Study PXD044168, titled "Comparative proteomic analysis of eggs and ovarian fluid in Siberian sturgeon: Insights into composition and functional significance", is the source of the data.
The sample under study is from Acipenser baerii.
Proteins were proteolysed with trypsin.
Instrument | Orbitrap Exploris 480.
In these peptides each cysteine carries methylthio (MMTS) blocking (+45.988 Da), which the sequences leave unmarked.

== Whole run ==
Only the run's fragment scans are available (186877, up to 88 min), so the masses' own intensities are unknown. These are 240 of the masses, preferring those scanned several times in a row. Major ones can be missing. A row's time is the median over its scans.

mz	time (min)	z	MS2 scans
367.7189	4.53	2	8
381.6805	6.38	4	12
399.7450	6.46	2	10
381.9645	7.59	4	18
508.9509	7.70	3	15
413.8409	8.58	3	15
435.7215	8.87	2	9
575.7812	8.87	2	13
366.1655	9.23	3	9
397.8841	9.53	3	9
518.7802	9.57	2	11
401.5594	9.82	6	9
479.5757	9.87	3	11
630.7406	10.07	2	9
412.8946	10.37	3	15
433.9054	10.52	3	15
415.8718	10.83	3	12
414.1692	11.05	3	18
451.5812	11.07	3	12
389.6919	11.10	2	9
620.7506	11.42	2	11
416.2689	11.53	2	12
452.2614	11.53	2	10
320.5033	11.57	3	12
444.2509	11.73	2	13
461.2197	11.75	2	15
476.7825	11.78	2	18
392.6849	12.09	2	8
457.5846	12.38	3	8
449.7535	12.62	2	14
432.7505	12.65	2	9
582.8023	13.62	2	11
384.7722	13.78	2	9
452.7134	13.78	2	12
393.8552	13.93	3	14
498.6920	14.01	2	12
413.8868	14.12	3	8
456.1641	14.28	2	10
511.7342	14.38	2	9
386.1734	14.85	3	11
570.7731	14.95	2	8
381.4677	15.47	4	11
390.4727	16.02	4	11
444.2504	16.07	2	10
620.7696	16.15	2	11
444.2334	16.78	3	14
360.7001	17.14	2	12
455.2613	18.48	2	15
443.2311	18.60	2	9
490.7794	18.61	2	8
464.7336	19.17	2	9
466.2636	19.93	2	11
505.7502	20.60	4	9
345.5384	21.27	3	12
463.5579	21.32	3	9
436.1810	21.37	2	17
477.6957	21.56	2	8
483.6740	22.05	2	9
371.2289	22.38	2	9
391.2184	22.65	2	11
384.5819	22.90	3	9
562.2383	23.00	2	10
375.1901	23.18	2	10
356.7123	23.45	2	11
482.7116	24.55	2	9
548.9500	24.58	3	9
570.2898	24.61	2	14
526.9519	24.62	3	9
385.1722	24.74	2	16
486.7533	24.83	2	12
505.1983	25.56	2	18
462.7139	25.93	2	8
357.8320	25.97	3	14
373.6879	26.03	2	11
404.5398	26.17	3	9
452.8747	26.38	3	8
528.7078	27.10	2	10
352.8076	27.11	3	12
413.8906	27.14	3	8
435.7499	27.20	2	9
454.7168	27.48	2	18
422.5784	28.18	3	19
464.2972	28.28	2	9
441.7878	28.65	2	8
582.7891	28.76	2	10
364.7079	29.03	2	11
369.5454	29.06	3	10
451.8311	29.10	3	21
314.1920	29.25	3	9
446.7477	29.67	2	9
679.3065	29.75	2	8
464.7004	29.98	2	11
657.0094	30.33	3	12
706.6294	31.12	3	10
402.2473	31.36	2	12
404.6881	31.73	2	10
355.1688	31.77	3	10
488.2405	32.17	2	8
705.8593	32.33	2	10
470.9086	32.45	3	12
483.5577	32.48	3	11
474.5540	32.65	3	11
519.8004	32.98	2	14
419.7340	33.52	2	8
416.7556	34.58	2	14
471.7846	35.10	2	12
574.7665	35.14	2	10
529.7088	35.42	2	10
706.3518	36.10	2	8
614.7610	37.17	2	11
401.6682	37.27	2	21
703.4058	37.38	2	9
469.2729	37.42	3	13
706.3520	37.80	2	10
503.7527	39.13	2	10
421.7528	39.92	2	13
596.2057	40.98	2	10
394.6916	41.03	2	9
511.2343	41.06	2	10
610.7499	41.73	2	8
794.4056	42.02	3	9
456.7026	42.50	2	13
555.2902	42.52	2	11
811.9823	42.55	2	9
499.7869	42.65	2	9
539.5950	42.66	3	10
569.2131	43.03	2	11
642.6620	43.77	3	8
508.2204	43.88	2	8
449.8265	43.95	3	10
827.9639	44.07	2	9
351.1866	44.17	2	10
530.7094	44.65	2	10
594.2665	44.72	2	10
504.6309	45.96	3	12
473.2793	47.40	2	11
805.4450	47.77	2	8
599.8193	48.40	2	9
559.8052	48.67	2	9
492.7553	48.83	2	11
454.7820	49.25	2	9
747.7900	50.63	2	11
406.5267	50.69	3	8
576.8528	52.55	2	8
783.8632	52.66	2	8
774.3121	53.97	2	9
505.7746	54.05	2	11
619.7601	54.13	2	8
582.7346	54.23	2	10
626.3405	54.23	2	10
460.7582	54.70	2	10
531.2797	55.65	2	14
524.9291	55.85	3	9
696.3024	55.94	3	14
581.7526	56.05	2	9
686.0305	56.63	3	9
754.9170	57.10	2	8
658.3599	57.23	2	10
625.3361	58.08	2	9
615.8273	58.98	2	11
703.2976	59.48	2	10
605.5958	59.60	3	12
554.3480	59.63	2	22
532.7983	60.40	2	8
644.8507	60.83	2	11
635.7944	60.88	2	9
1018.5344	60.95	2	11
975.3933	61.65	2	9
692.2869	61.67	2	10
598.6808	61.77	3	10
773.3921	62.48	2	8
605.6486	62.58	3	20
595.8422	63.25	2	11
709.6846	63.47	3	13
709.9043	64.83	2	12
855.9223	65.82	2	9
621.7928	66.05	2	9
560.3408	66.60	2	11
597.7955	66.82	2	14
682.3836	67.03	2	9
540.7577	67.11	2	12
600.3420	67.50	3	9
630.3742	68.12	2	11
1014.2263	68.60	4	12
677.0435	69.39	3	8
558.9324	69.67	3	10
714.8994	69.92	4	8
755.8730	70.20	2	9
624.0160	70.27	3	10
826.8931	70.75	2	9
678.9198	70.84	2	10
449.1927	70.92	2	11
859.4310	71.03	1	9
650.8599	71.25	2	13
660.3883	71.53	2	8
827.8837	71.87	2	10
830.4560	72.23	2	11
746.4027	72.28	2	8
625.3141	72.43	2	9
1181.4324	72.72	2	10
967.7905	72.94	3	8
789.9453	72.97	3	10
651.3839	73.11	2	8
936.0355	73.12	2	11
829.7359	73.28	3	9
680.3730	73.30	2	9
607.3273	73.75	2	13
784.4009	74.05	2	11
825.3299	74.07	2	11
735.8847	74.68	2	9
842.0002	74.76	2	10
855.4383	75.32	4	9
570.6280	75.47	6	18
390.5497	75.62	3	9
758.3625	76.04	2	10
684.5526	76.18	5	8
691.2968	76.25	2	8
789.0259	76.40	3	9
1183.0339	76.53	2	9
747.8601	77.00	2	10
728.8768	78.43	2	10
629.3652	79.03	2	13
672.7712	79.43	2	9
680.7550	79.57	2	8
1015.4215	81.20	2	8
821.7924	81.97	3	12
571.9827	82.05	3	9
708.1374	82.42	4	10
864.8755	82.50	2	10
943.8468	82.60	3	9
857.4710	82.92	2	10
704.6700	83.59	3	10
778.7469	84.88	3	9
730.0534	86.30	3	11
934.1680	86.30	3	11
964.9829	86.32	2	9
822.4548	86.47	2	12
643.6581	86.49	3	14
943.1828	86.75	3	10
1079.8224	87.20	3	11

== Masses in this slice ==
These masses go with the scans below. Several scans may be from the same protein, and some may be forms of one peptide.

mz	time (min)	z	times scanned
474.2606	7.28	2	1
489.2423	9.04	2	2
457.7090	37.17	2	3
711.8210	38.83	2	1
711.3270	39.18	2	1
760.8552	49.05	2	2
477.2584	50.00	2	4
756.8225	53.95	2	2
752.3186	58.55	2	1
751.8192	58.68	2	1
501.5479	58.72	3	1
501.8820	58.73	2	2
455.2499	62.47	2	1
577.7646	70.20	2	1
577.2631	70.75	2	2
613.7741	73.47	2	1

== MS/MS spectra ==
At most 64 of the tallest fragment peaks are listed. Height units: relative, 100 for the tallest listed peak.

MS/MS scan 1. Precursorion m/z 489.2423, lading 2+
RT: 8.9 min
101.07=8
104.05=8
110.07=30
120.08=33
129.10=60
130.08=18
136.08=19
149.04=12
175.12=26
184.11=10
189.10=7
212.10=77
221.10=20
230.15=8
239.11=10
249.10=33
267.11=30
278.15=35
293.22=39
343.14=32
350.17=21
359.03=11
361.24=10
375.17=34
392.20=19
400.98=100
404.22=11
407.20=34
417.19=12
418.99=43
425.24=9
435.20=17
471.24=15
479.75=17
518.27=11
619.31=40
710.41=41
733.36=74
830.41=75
Fragment assignments: 101.07: imm(Q), 120.08: imm(F), 175.12: y1, 404.22: y3, 407.20: y7-NH3^2+, 518.27: y4, 619.31: y5, 733.36: y6, 830.41: y7
Peptide matches:
1) FPNTNQTR 0.98
Source protein: Cytochrome c oxidase subunit (Cox6b1, A0AAD8FRN8, Acipenser oxyrinchus)

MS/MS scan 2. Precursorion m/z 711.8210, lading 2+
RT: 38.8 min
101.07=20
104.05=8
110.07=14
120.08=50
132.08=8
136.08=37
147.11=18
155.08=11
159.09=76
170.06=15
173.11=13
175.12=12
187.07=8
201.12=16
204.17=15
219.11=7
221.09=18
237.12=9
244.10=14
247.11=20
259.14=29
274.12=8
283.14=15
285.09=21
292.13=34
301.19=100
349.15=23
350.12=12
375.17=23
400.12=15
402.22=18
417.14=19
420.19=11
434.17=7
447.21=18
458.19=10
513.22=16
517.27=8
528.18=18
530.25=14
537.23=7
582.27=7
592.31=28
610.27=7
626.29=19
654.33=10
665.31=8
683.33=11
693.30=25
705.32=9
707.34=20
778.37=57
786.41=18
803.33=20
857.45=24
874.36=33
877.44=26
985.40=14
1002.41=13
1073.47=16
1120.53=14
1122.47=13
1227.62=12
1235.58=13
Fragment assignments: 101.07: imm(Q), 120.08: imm(F), 147.11: y1, 159.09: imm(W), 244.10: internal ADG, 274.12: a2, 292.13: internal GSF, 301.19: y3, 417.14: b3, 517.27: y5-H2O, 528.18: b4-NH3, 592.31: y6, 707.34: y7, 778.37: y8, 877.44: y9, 1120.53: y11, 1235.58: y12
Peptide matches:
1) WDDQVADGSFPGK picked at isotope +1 0.99
Source protein: Cytochrome c oxidase subunit (Cox6b1, A0AAD8FRN8, Acipenser oxyrinchus)

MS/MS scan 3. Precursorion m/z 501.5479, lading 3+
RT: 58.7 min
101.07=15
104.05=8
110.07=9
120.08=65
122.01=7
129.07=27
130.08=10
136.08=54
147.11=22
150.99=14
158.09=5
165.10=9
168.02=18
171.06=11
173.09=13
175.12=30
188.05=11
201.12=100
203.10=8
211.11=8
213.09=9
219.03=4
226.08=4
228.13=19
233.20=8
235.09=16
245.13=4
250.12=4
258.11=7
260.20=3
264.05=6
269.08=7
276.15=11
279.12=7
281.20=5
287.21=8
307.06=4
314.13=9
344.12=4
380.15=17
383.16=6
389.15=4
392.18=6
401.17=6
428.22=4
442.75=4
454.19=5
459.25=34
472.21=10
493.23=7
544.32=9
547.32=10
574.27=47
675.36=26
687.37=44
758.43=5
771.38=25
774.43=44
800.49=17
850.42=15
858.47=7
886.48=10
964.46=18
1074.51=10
Fragment assignments: 101.07: imm(Q), 110.07: imm(H), 136.08: imm(Y), 158.09: y1-NH3, 175.12: y1, 264.05: b2, 392.18: internal YLD, 459.25: y3, 574.27: y4, 687.37: y5, 850.42: y6, 964.46: y7, 1074.51: y8-H2O
Peptide matches:
1) NCFQNYLDFHR 0.99
Source protein: Cytochrome c oxidase subunit (Cox6b1, A0AAD8FRN8, Acipenser oxyrinchus)

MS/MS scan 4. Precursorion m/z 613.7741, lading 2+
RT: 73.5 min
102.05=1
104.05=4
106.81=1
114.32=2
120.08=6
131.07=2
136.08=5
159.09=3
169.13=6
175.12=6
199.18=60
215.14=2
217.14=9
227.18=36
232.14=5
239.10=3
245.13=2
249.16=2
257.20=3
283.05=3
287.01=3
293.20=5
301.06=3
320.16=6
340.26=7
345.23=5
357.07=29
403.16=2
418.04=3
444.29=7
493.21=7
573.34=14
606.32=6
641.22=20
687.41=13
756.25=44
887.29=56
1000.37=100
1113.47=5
Fragment assignments: 104.05: imm(M), 175.12: y1, 199.18: a2, 217.14: internal LM-CO, 227.18: b2, 232.14: y2, 245.13: internal LM, 340.26: b3, 641.22: y5, 756.25: y6, 887.29: y7, 1000.37: y8, 1113.47: y9
Peptide matches:
1) LILMDCMEGR 0.99
Source protein: Ragulator complex protein LAMTOR2 (lamtor2, A0AAD8CIQ5, Acipenser oxyrinchus)

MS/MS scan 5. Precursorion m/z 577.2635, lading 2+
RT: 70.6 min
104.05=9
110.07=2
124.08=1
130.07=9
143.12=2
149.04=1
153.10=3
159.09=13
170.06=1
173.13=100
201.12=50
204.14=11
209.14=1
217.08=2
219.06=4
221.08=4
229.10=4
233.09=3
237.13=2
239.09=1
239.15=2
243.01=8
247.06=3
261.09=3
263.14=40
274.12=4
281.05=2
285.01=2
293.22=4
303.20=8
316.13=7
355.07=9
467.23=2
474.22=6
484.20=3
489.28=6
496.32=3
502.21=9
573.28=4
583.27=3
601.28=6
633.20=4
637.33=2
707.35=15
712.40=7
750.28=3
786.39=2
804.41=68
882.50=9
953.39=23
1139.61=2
Fragment assignments: 104.05: imm(M), 159.09: imm(W), 173.13: a2, 201.12: b2, 204.14: y2, 219.06: internal CP-CO, 229.10: internal PM, 247.06: internal CP, 274.12: internal SW, 303.20: y3, 316.13: internal PMS, 489.28: y4, 502.21: internal PMSW, 601.28: internal PMSWV, 707.35: y6, 786.39: y7-H2O, 804.41: y7
Peptide matches:
1) SLCPMSWVGK 0.99
Source protein: Cytochrome c oxidase subunit (Cox6b1, A0AAD8FRN8, Acipenser oxyrinchus)

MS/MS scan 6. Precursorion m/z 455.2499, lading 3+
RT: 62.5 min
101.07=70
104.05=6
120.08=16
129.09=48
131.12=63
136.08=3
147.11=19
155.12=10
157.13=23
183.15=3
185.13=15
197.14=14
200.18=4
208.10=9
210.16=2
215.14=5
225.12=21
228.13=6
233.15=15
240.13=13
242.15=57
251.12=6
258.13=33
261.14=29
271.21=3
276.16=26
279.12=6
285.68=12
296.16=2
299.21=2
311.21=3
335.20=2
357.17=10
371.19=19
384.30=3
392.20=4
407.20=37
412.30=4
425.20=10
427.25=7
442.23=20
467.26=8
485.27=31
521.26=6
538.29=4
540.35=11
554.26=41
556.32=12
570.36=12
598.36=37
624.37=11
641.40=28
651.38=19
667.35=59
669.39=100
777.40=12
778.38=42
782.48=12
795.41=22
Fragment assignments: none made
Peptide matches: none found

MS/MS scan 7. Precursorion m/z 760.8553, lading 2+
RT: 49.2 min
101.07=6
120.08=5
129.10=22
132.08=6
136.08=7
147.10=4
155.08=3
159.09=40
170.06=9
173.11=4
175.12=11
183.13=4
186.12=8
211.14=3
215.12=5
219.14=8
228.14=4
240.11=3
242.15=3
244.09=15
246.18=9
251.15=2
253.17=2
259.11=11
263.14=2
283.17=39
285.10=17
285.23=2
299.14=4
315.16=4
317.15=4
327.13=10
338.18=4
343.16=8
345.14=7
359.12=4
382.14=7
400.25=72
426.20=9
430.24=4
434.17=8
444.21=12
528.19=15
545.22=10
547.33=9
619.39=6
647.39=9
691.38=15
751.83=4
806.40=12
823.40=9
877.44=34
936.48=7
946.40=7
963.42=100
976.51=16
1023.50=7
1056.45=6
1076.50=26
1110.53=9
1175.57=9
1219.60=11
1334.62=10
Fragment assignments: 101.07: imm(Q), 120.08: imm(F), 159.09: imm(W), 244.09: internal ADG, 246.18: y2, 343.16: internal DQV, 359.12: internal DDQ, 430.24: internal FPGK, 547.33: y5, 691.38: y7, 806.40: y8, 877.44: y9, 976.51: y10, 1219.60: y12, 1334.62: y13
Peptide matches:
1) WDDQVADGSFPGKV 0.99
Source protein: Cytochrome c oxidase subunit (Cox6b1, A0AAD8FRN8, Acipenser oxyrinchus)

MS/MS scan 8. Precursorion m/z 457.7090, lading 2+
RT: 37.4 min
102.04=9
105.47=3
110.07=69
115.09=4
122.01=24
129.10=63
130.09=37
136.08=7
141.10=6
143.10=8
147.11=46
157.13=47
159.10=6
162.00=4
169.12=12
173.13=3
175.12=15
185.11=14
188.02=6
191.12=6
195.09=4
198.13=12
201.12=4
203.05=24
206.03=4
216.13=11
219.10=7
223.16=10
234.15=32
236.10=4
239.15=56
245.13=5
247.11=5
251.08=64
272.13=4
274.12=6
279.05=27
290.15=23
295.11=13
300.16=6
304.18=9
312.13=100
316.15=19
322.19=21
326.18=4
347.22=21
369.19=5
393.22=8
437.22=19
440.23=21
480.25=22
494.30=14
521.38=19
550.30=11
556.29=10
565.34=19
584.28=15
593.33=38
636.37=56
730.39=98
Fragment assignments: 122.01: a1, 129.10: y1-H2O, 130.09: y1-NH3, 147.11: y1, 216.13: y2-H2O, 234.15: y2, 279.05: b2, 290.15: internal AAF, 347.22: y3, 494.30: y4, 565.34: y5, 636.37: y6
Peptide matches:
1) CEAAFLSK 0.99
Source protein: Large ribosomal subunit protein eL24 (EOD39_10266, A0A444TY85, Acipenser ruthenus)

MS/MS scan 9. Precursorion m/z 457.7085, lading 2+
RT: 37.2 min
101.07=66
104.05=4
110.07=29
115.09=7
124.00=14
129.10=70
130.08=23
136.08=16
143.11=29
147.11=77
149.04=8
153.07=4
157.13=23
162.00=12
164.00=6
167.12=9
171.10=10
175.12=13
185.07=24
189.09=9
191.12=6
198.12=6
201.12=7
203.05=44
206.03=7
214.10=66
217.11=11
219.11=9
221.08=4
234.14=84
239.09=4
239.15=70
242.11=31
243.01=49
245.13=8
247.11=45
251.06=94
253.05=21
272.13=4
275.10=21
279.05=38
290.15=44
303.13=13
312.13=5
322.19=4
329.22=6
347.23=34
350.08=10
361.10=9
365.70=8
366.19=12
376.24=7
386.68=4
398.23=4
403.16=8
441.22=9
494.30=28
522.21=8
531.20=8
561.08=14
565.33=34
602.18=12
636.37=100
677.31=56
The same precursor as scan 8 and at about the same time. Recurring here: that scan's b2, y3, y4, y5 and y6.
Fragment assignments: 217.11: y2-NH3, 279.05: b2, 329.22: y3-H2O, 347.23: y3, 350.08: b3, 494.30: y4, 565.33: y5, 636.37: y6
Peptide matches:
1) CEAAFLSK 0.95
Source protein: Large ribosomal subunit protein eL24 (EOD39_10266, A0A444TY85, Acipenser ruthenus)

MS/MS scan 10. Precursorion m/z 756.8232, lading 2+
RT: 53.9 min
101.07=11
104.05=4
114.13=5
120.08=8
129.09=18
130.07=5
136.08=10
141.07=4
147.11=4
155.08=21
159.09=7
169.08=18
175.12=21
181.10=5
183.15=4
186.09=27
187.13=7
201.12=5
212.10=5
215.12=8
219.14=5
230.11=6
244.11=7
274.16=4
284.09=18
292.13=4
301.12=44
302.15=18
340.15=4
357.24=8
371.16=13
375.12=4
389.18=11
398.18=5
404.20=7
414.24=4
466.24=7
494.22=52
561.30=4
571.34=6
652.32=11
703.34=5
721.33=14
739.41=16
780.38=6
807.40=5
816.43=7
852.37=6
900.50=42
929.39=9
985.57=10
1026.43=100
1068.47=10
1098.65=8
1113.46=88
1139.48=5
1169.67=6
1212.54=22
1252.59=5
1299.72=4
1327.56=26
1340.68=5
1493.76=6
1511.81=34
Fragment assignments: 101.07: imm(Q), 136.08: imm(Y), 159.09: imm(W), 175.12: y1, 186.09: b2, 284.09: b3-NH3, 292.13: internal YQ, 301.12: b3, 375.12: internal PCQ, 466.24: y3, 652.32: y4, 780.38: y5, 929.39: y6, 1026.43: y7, 1113.46: y8, 1212.54: y9, 1327.56: y10
Peptide matches:
1) GQDVSPCQWYQR 0.99
Source protein: Cytochrome c oxidase subunit (Cox6b1, A0AAD8FRN8, Acipenser oxyrinchus)
Looks chimeric with: IPSAVGYQPTLATDMGTMQER (3+, m/z 756.03): 721.33: y6, 816.43: b8, 852.37: y7, 1139.48: y10

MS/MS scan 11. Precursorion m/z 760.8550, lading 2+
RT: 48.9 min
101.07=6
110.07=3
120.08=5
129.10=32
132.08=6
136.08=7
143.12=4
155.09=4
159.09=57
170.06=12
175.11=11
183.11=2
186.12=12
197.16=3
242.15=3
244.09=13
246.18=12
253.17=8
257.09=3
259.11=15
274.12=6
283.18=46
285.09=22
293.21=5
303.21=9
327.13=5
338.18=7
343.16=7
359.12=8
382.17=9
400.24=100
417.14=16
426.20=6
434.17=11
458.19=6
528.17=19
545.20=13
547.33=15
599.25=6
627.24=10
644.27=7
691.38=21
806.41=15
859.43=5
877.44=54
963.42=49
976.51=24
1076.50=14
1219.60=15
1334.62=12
The same precursor as scan 7 and at about the same time. The peaks in common include that scan's y2, y5, y7, y8, y9, y10, y12 and y13.
Fragment assignments: 101.07: imm(Q), 120.08: imm(F), 159.09: imm(W), 186.12: internal GK, 244.09: internal DQ, 246.18: y2, 274.12: a2, 283.18: internal PGK, 343.16: internal DQV, 359.12: internal DDQ, 417.14: b3, 458.19: internal DDQV, 528.17: b4-NH3, 545.20: b4, 547.33: y5, 627.24: b5-NH3, 644.27: b5, 691.38: y7, 806.41: y8, 859.43: y9-H2O, 877.44: y9, 976.51: y10, 1219.60: y12, 1334.62: y13
Peptide matches:
1) WDDQVADGSFPGKV 0.99
Source protein: Cytochrome c oxidase subunit (Cox6b1, A0AAD8FRN8, Acipenser oxyrinchus)

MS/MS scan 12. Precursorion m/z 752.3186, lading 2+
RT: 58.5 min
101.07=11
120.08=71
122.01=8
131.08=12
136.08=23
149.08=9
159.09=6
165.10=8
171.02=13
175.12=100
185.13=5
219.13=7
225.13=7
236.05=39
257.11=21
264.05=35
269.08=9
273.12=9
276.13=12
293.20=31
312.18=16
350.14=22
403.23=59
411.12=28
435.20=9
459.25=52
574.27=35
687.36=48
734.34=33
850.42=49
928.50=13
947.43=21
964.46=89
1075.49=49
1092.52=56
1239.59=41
Fragment assignments: 101.07: imm(Q), 120.08: imm(F), 136.08: imm(Y), 175.12: y1, 236.05: a2, 264.05: b2, 276.13: internal FQ, 312.18: y2, 411.12: b3, 459.25: y3, 574.27: y4, 687.36: y5, 850.42: y6, 947.43: y7-NH3, 964.46: y7, 1075.49: y8-NH3, 1092.52: y8, 1239.59: y9
Peptide matches:
1) NCFQNYLDFHR picked at isotope +1 0.99
Source protein: Cytochrome c oxidase subunit (Cox6b1, A0AAD8FRN8, Acipenser oxyrinchus)

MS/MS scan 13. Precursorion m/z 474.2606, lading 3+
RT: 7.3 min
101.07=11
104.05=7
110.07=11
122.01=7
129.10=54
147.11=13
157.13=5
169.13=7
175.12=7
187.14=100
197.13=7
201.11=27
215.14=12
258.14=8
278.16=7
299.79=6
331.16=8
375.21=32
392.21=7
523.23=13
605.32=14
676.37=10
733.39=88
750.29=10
Fragment assignments: none made
Peptide matches: not identified

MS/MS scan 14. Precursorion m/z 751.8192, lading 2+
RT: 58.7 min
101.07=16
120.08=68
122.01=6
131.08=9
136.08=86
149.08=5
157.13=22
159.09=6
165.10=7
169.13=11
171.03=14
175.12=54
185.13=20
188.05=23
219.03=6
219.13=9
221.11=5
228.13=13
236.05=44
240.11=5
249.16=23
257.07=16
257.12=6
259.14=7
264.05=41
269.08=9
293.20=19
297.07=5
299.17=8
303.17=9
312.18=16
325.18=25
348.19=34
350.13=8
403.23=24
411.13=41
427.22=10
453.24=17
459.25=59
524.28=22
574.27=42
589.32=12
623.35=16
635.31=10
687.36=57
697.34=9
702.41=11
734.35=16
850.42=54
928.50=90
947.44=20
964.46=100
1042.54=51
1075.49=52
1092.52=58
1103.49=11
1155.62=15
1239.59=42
Same neutral mass as scan 3, at another charge and at about the same time. The peaks in common include that scan's b2, y1, y3, y4, y5, y6 and y7.
Fragment assignments: 101.07: imm(Q), 120.08: imm(F), 136.08: imm(Y), 175.12: y1, 236.05: a2, 264.05: b2, 269.08: internal CF-CO, 297.07: internal CF, 312.18: y2, 459.25: y3, 574.27: y4, 687.36: y5, 850.42: y6, 947.44: y7-NH3, 964.46: y7, 1075.49: y8-NH3, 1092.52: y8, 1239.59: y9
Peptide matches:
1) NCFQNYLDFHR 0.99
Source protein: Cytochrome c oxidase subunit (Cox6b1, A0AAD8FRN8, Acipenser oxyrinchus)

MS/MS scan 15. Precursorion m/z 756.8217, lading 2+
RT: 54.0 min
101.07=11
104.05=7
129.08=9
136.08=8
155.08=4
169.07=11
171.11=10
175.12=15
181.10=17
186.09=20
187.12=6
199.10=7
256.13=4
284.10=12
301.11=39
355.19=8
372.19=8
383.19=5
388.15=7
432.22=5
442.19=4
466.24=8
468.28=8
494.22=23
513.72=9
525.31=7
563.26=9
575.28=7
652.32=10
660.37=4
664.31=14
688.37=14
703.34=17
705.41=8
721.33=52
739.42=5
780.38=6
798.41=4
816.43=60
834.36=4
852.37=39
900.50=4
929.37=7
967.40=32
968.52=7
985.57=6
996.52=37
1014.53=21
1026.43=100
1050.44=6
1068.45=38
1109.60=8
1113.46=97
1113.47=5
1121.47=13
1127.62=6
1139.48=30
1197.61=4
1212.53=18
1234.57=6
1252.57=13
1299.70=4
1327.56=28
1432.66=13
The same precursor as scan 10 and at about the same time. Recurring here: scan 10's y3, y4, y5, y6, y7, y8, y9 and y10.
Fragment assignments: 101.07: imm(Q), 136.08: imm(Y), 175.12: y1, 186.09: b2, 301.11: b3, 466.24: y3, 513.72: y7^2+, 652.32: y4, 780.38: y5, 929.37: y6, 1026.43: y7, 1113.46: y8, 1212.53: y9, 1327.56: y10
Peptide matches:
1) GQDVSPCQWYQR 0.99
Source protein: Cytochrome c oxidase subunit (Cox6b1, A0AAD8FRN8, Acipenser oxyrinchus)
Looks chimeric with: IPSAVGYQPTLATDMGTMQER (3+, m/z 756.03): 432.22: y3, 468.28: b5, 525.31: b6, 563.26: y4, 664.31: y5, 688.37: b7, 721.33: y6, 816.43: b8, 852.37: y7, 967.40: y8, 1014.53: b10, 1068.45: y9, 1127.62: b11, 1139.48: y10, 1252.57: y11, 1299.70: b13

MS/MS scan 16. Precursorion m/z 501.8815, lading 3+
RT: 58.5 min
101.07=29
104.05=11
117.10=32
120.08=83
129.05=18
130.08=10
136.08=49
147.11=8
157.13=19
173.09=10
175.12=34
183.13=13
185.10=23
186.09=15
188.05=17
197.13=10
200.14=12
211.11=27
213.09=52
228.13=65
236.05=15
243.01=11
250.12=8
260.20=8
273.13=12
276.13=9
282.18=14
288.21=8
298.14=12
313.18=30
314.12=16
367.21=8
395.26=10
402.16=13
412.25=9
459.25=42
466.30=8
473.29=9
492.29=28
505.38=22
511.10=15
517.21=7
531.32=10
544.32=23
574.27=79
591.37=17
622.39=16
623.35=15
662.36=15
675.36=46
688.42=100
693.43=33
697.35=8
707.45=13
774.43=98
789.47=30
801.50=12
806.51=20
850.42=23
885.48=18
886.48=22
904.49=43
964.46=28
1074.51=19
Fragment assignments: 101.07: imm(Q), 120.08: imm(F), 136.08: imm(Y), 175.12: y1, 236.05: a2, 459.25: y3, 574.27: y4, 850.42: y6, 964.46: y7, 1074.51: y8-H2O
Peptide matches:
1) NCFQNYLDFHR picked at isotope +1 0.95
Source protein: Cytochrome c oxidase subunit (Cox6b1, A0AAD8FRN8, Acipenser oxyrinchus)

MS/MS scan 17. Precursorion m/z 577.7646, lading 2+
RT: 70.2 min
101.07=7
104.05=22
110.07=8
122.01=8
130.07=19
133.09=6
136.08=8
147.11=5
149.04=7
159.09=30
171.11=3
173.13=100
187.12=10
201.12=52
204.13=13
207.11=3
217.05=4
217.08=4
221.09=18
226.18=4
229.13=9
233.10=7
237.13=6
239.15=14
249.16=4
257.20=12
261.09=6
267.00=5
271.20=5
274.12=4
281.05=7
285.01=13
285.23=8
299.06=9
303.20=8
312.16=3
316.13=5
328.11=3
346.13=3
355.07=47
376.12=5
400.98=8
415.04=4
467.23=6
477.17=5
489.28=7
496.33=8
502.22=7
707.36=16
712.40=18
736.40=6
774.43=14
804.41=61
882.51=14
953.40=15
Fragment assignments: 104.05: imm(M), 147.11: y1, 159.09: imm(W), 173.13: a2, 201.12: b2, 204.13: y2, 274.12: internal SW, 303.20: y3, 316.13: internal PMS, 489.28: y4, 502.22: internal PMSW, 707.36: y6, 804.41: y7, 953.40: y8
Peptide matches:
1) SLCPMSWVGK picked at isotope +1 0.99
Source protein: Cytochrome c oxidase subunit (Cox6b1, A0AAD8FRN8, Acipenser oxyrinchus)

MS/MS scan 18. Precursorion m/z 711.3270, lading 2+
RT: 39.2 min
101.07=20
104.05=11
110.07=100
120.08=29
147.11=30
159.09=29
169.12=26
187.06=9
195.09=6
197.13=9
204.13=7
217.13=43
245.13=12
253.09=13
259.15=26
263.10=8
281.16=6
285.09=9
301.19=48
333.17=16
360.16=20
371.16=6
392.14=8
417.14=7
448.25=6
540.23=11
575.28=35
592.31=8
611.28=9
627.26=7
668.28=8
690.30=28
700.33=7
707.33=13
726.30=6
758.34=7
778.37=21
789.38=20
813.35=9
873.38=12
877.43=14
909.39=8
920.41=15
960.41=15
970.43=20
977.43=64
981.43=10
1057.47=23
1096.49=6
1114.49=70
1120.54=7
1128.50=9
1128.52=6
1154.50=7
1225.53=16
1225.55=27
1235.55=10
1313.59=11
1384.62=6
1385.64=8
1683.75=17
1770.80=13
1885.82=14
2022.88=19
Against scan 11, this peptide measures about 99.06 Da lighter. The peaks in common include scan 11's b3. Moved by the same mass: that scan's y7 to 592.31 (y6 here), y9 to 778.37 (y8 here), y12 to 1120.54 (y11 here), y13 to 1235.55 (y12 here).
Fragment assignments: 101.07: imm(Q), 120.08: imm(F), 147.11: y1, 159.09: imm(W), 204.13: y2, 301.19: y3, 417.14: b3, 448.25: y4, 575.28: y6-NH3, 592.31: y6, 690.30: y7-NH3, 707.33: y7, 778.37: y8, 877.43: y9, 1120.54: y11, 1235.55: y12
Peptide matches:
1) WDDQVADGSFPGK 0.90
Source protein: Cytochrome c oxidase subunit (Cox6b1, A0AAD8FRN8, Acipenser oxyrinchus)

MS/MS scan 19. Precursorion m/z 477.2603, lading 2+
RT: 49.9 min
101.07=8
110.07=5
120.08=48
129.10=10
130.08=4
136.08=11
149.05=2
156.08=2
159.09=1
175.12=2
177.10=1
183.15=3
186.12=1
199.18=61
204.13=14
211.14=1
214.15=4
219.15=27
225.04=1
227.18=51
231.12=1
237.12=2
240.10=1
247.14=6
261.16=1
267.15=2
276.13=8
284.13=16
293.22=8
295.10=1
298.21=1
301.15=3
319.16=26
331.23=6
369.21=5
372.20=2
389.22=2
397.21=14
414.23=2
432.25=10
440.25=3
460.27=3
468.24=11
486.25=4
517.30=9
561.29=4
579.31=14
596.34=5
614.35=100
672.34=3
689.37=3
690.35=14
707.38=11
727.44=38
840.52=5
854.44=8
Fragment assignments: 101.07: imm(Q), 120.08: imm(F), 186.12: y2-H2O, 204.13: y2, 219.15: a2, 247.14: b2, 301.15: y3-H2O, 319.16: y3, 389.22: internal QFL, 414.23: y4-H2O, 432.25: y4, 579.31: y5, 690.35: y6-NH3, 707.38: y6, 854.44: y7
Peptide matches:
1) VFQFLN(deam)GK 0.99
Source protein: Large ribosomal subunit protein eL24 (EOD39_10266, A0A444TY85, Acipenser ruthenus)

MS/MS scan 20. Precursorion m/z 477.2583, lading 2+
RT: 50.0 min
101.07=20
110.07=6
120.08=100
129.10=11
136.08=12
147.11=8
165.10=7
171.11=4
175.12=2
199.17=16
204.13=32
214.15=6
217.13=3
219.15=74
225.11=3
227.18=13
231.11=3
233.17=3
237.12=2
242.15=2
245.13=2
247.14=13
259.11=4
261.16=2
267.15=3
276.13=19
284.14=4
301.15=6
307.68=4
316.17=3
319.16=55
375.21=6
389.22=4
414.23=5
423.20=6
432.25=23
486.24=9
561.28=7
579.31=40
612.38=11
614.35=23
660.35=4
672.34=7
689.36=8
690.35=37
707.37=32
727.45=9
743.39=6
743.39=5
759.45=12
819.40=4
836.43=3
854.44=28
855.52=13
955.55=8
Same precursor as scan 19 and at about the same time. Recurring here: scan 19's b2, y2, y3, y4, y5, y6 and y7.
Fragment assignments: 120.08: imm(F), 129.10: y1-H2O, 147.11: y1, 204.13: y2, 219.15: a2, 233.17: internal FL-CO, 247.14: b2, 261.16: internal FL, 276.13: internal FQ, 301.15: y3-H2O, 319.16: y3, 375.21: b3, 389.22: internal QFL, 414.23: y4-H2O, 423.20: internal FQF, 432.25: y4, 579.31: y5, 690.35: y6-NH3, 707.37: y6, 854.44: y7
Peptide matches:
1) VFQFLN(deam)GK 0.99
Source protein: Large ribosomal subunit protein eL24 (EOD39_10266, A0A444TY85, Acipenser ruthenus)

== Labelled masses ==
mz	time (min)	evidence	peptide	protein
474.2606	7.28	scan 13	no label	-
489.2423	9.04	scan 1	FPNTNQTR	Cox6b1
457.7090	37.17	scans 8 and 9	CEAAFLSK	Large ribosomal subunit protein eL24 (A0A444TY85)
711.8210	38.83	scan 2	WDDQVADGSFPGK picked at isotope +1	Cox6b1
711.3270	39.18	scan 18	WDDQVADGSFPGK	Cox6b1
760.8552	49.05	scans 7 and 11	WDDQVADGSFPGKV	Cox6b1
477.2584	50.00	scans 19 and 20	VFQFLN(deam)GK	Large ribosomal subunit protein eL24 (A0A444TY85)
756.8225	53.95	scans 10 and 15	GQDVSPCQWYQR	Cox6b1
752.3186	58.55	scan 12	NCFQNYLDFHR picked at isotope +1	Cox6b1
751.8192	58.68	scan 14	NCFQNYLDFHR	Cox6b1
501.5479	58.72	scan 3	NCFQNYLDFHR	Cox6b1
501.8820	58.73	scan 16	NCFQNYLDFHR picked at isotope +1	Cox6b1
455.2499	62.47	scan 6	no label	-
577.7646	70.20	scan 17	SLCPMSWVGK picked at isotope +1	Cox6b1
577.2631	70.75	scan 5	SLCPMSWVGK	Cox6b1
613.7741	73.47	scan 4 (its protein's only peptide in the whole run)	LILMDCMEGR	lamtor2 (rests on one peptide)

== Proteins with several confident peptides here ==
- Scans 1, 2, 3, 5, 7, 10, 11, 12, 14, 15, 16, 17 and 18: 6 peptides of Cytochrome c oxidase subunit (Cox6b1, A0AAD8FRN8, Acipenser oxyrinchus). These scans cover residues 21-39, 48-59 and 63-86 of its 86 residues.
- Scans 8, 9, 19 and 20: 2 peptides of Large ribosomal subunit protein eL24 (EOD39_10266, A0A444TY85, Acipenser ruthenus). These scans cover residues 28-43 of its 157 residues.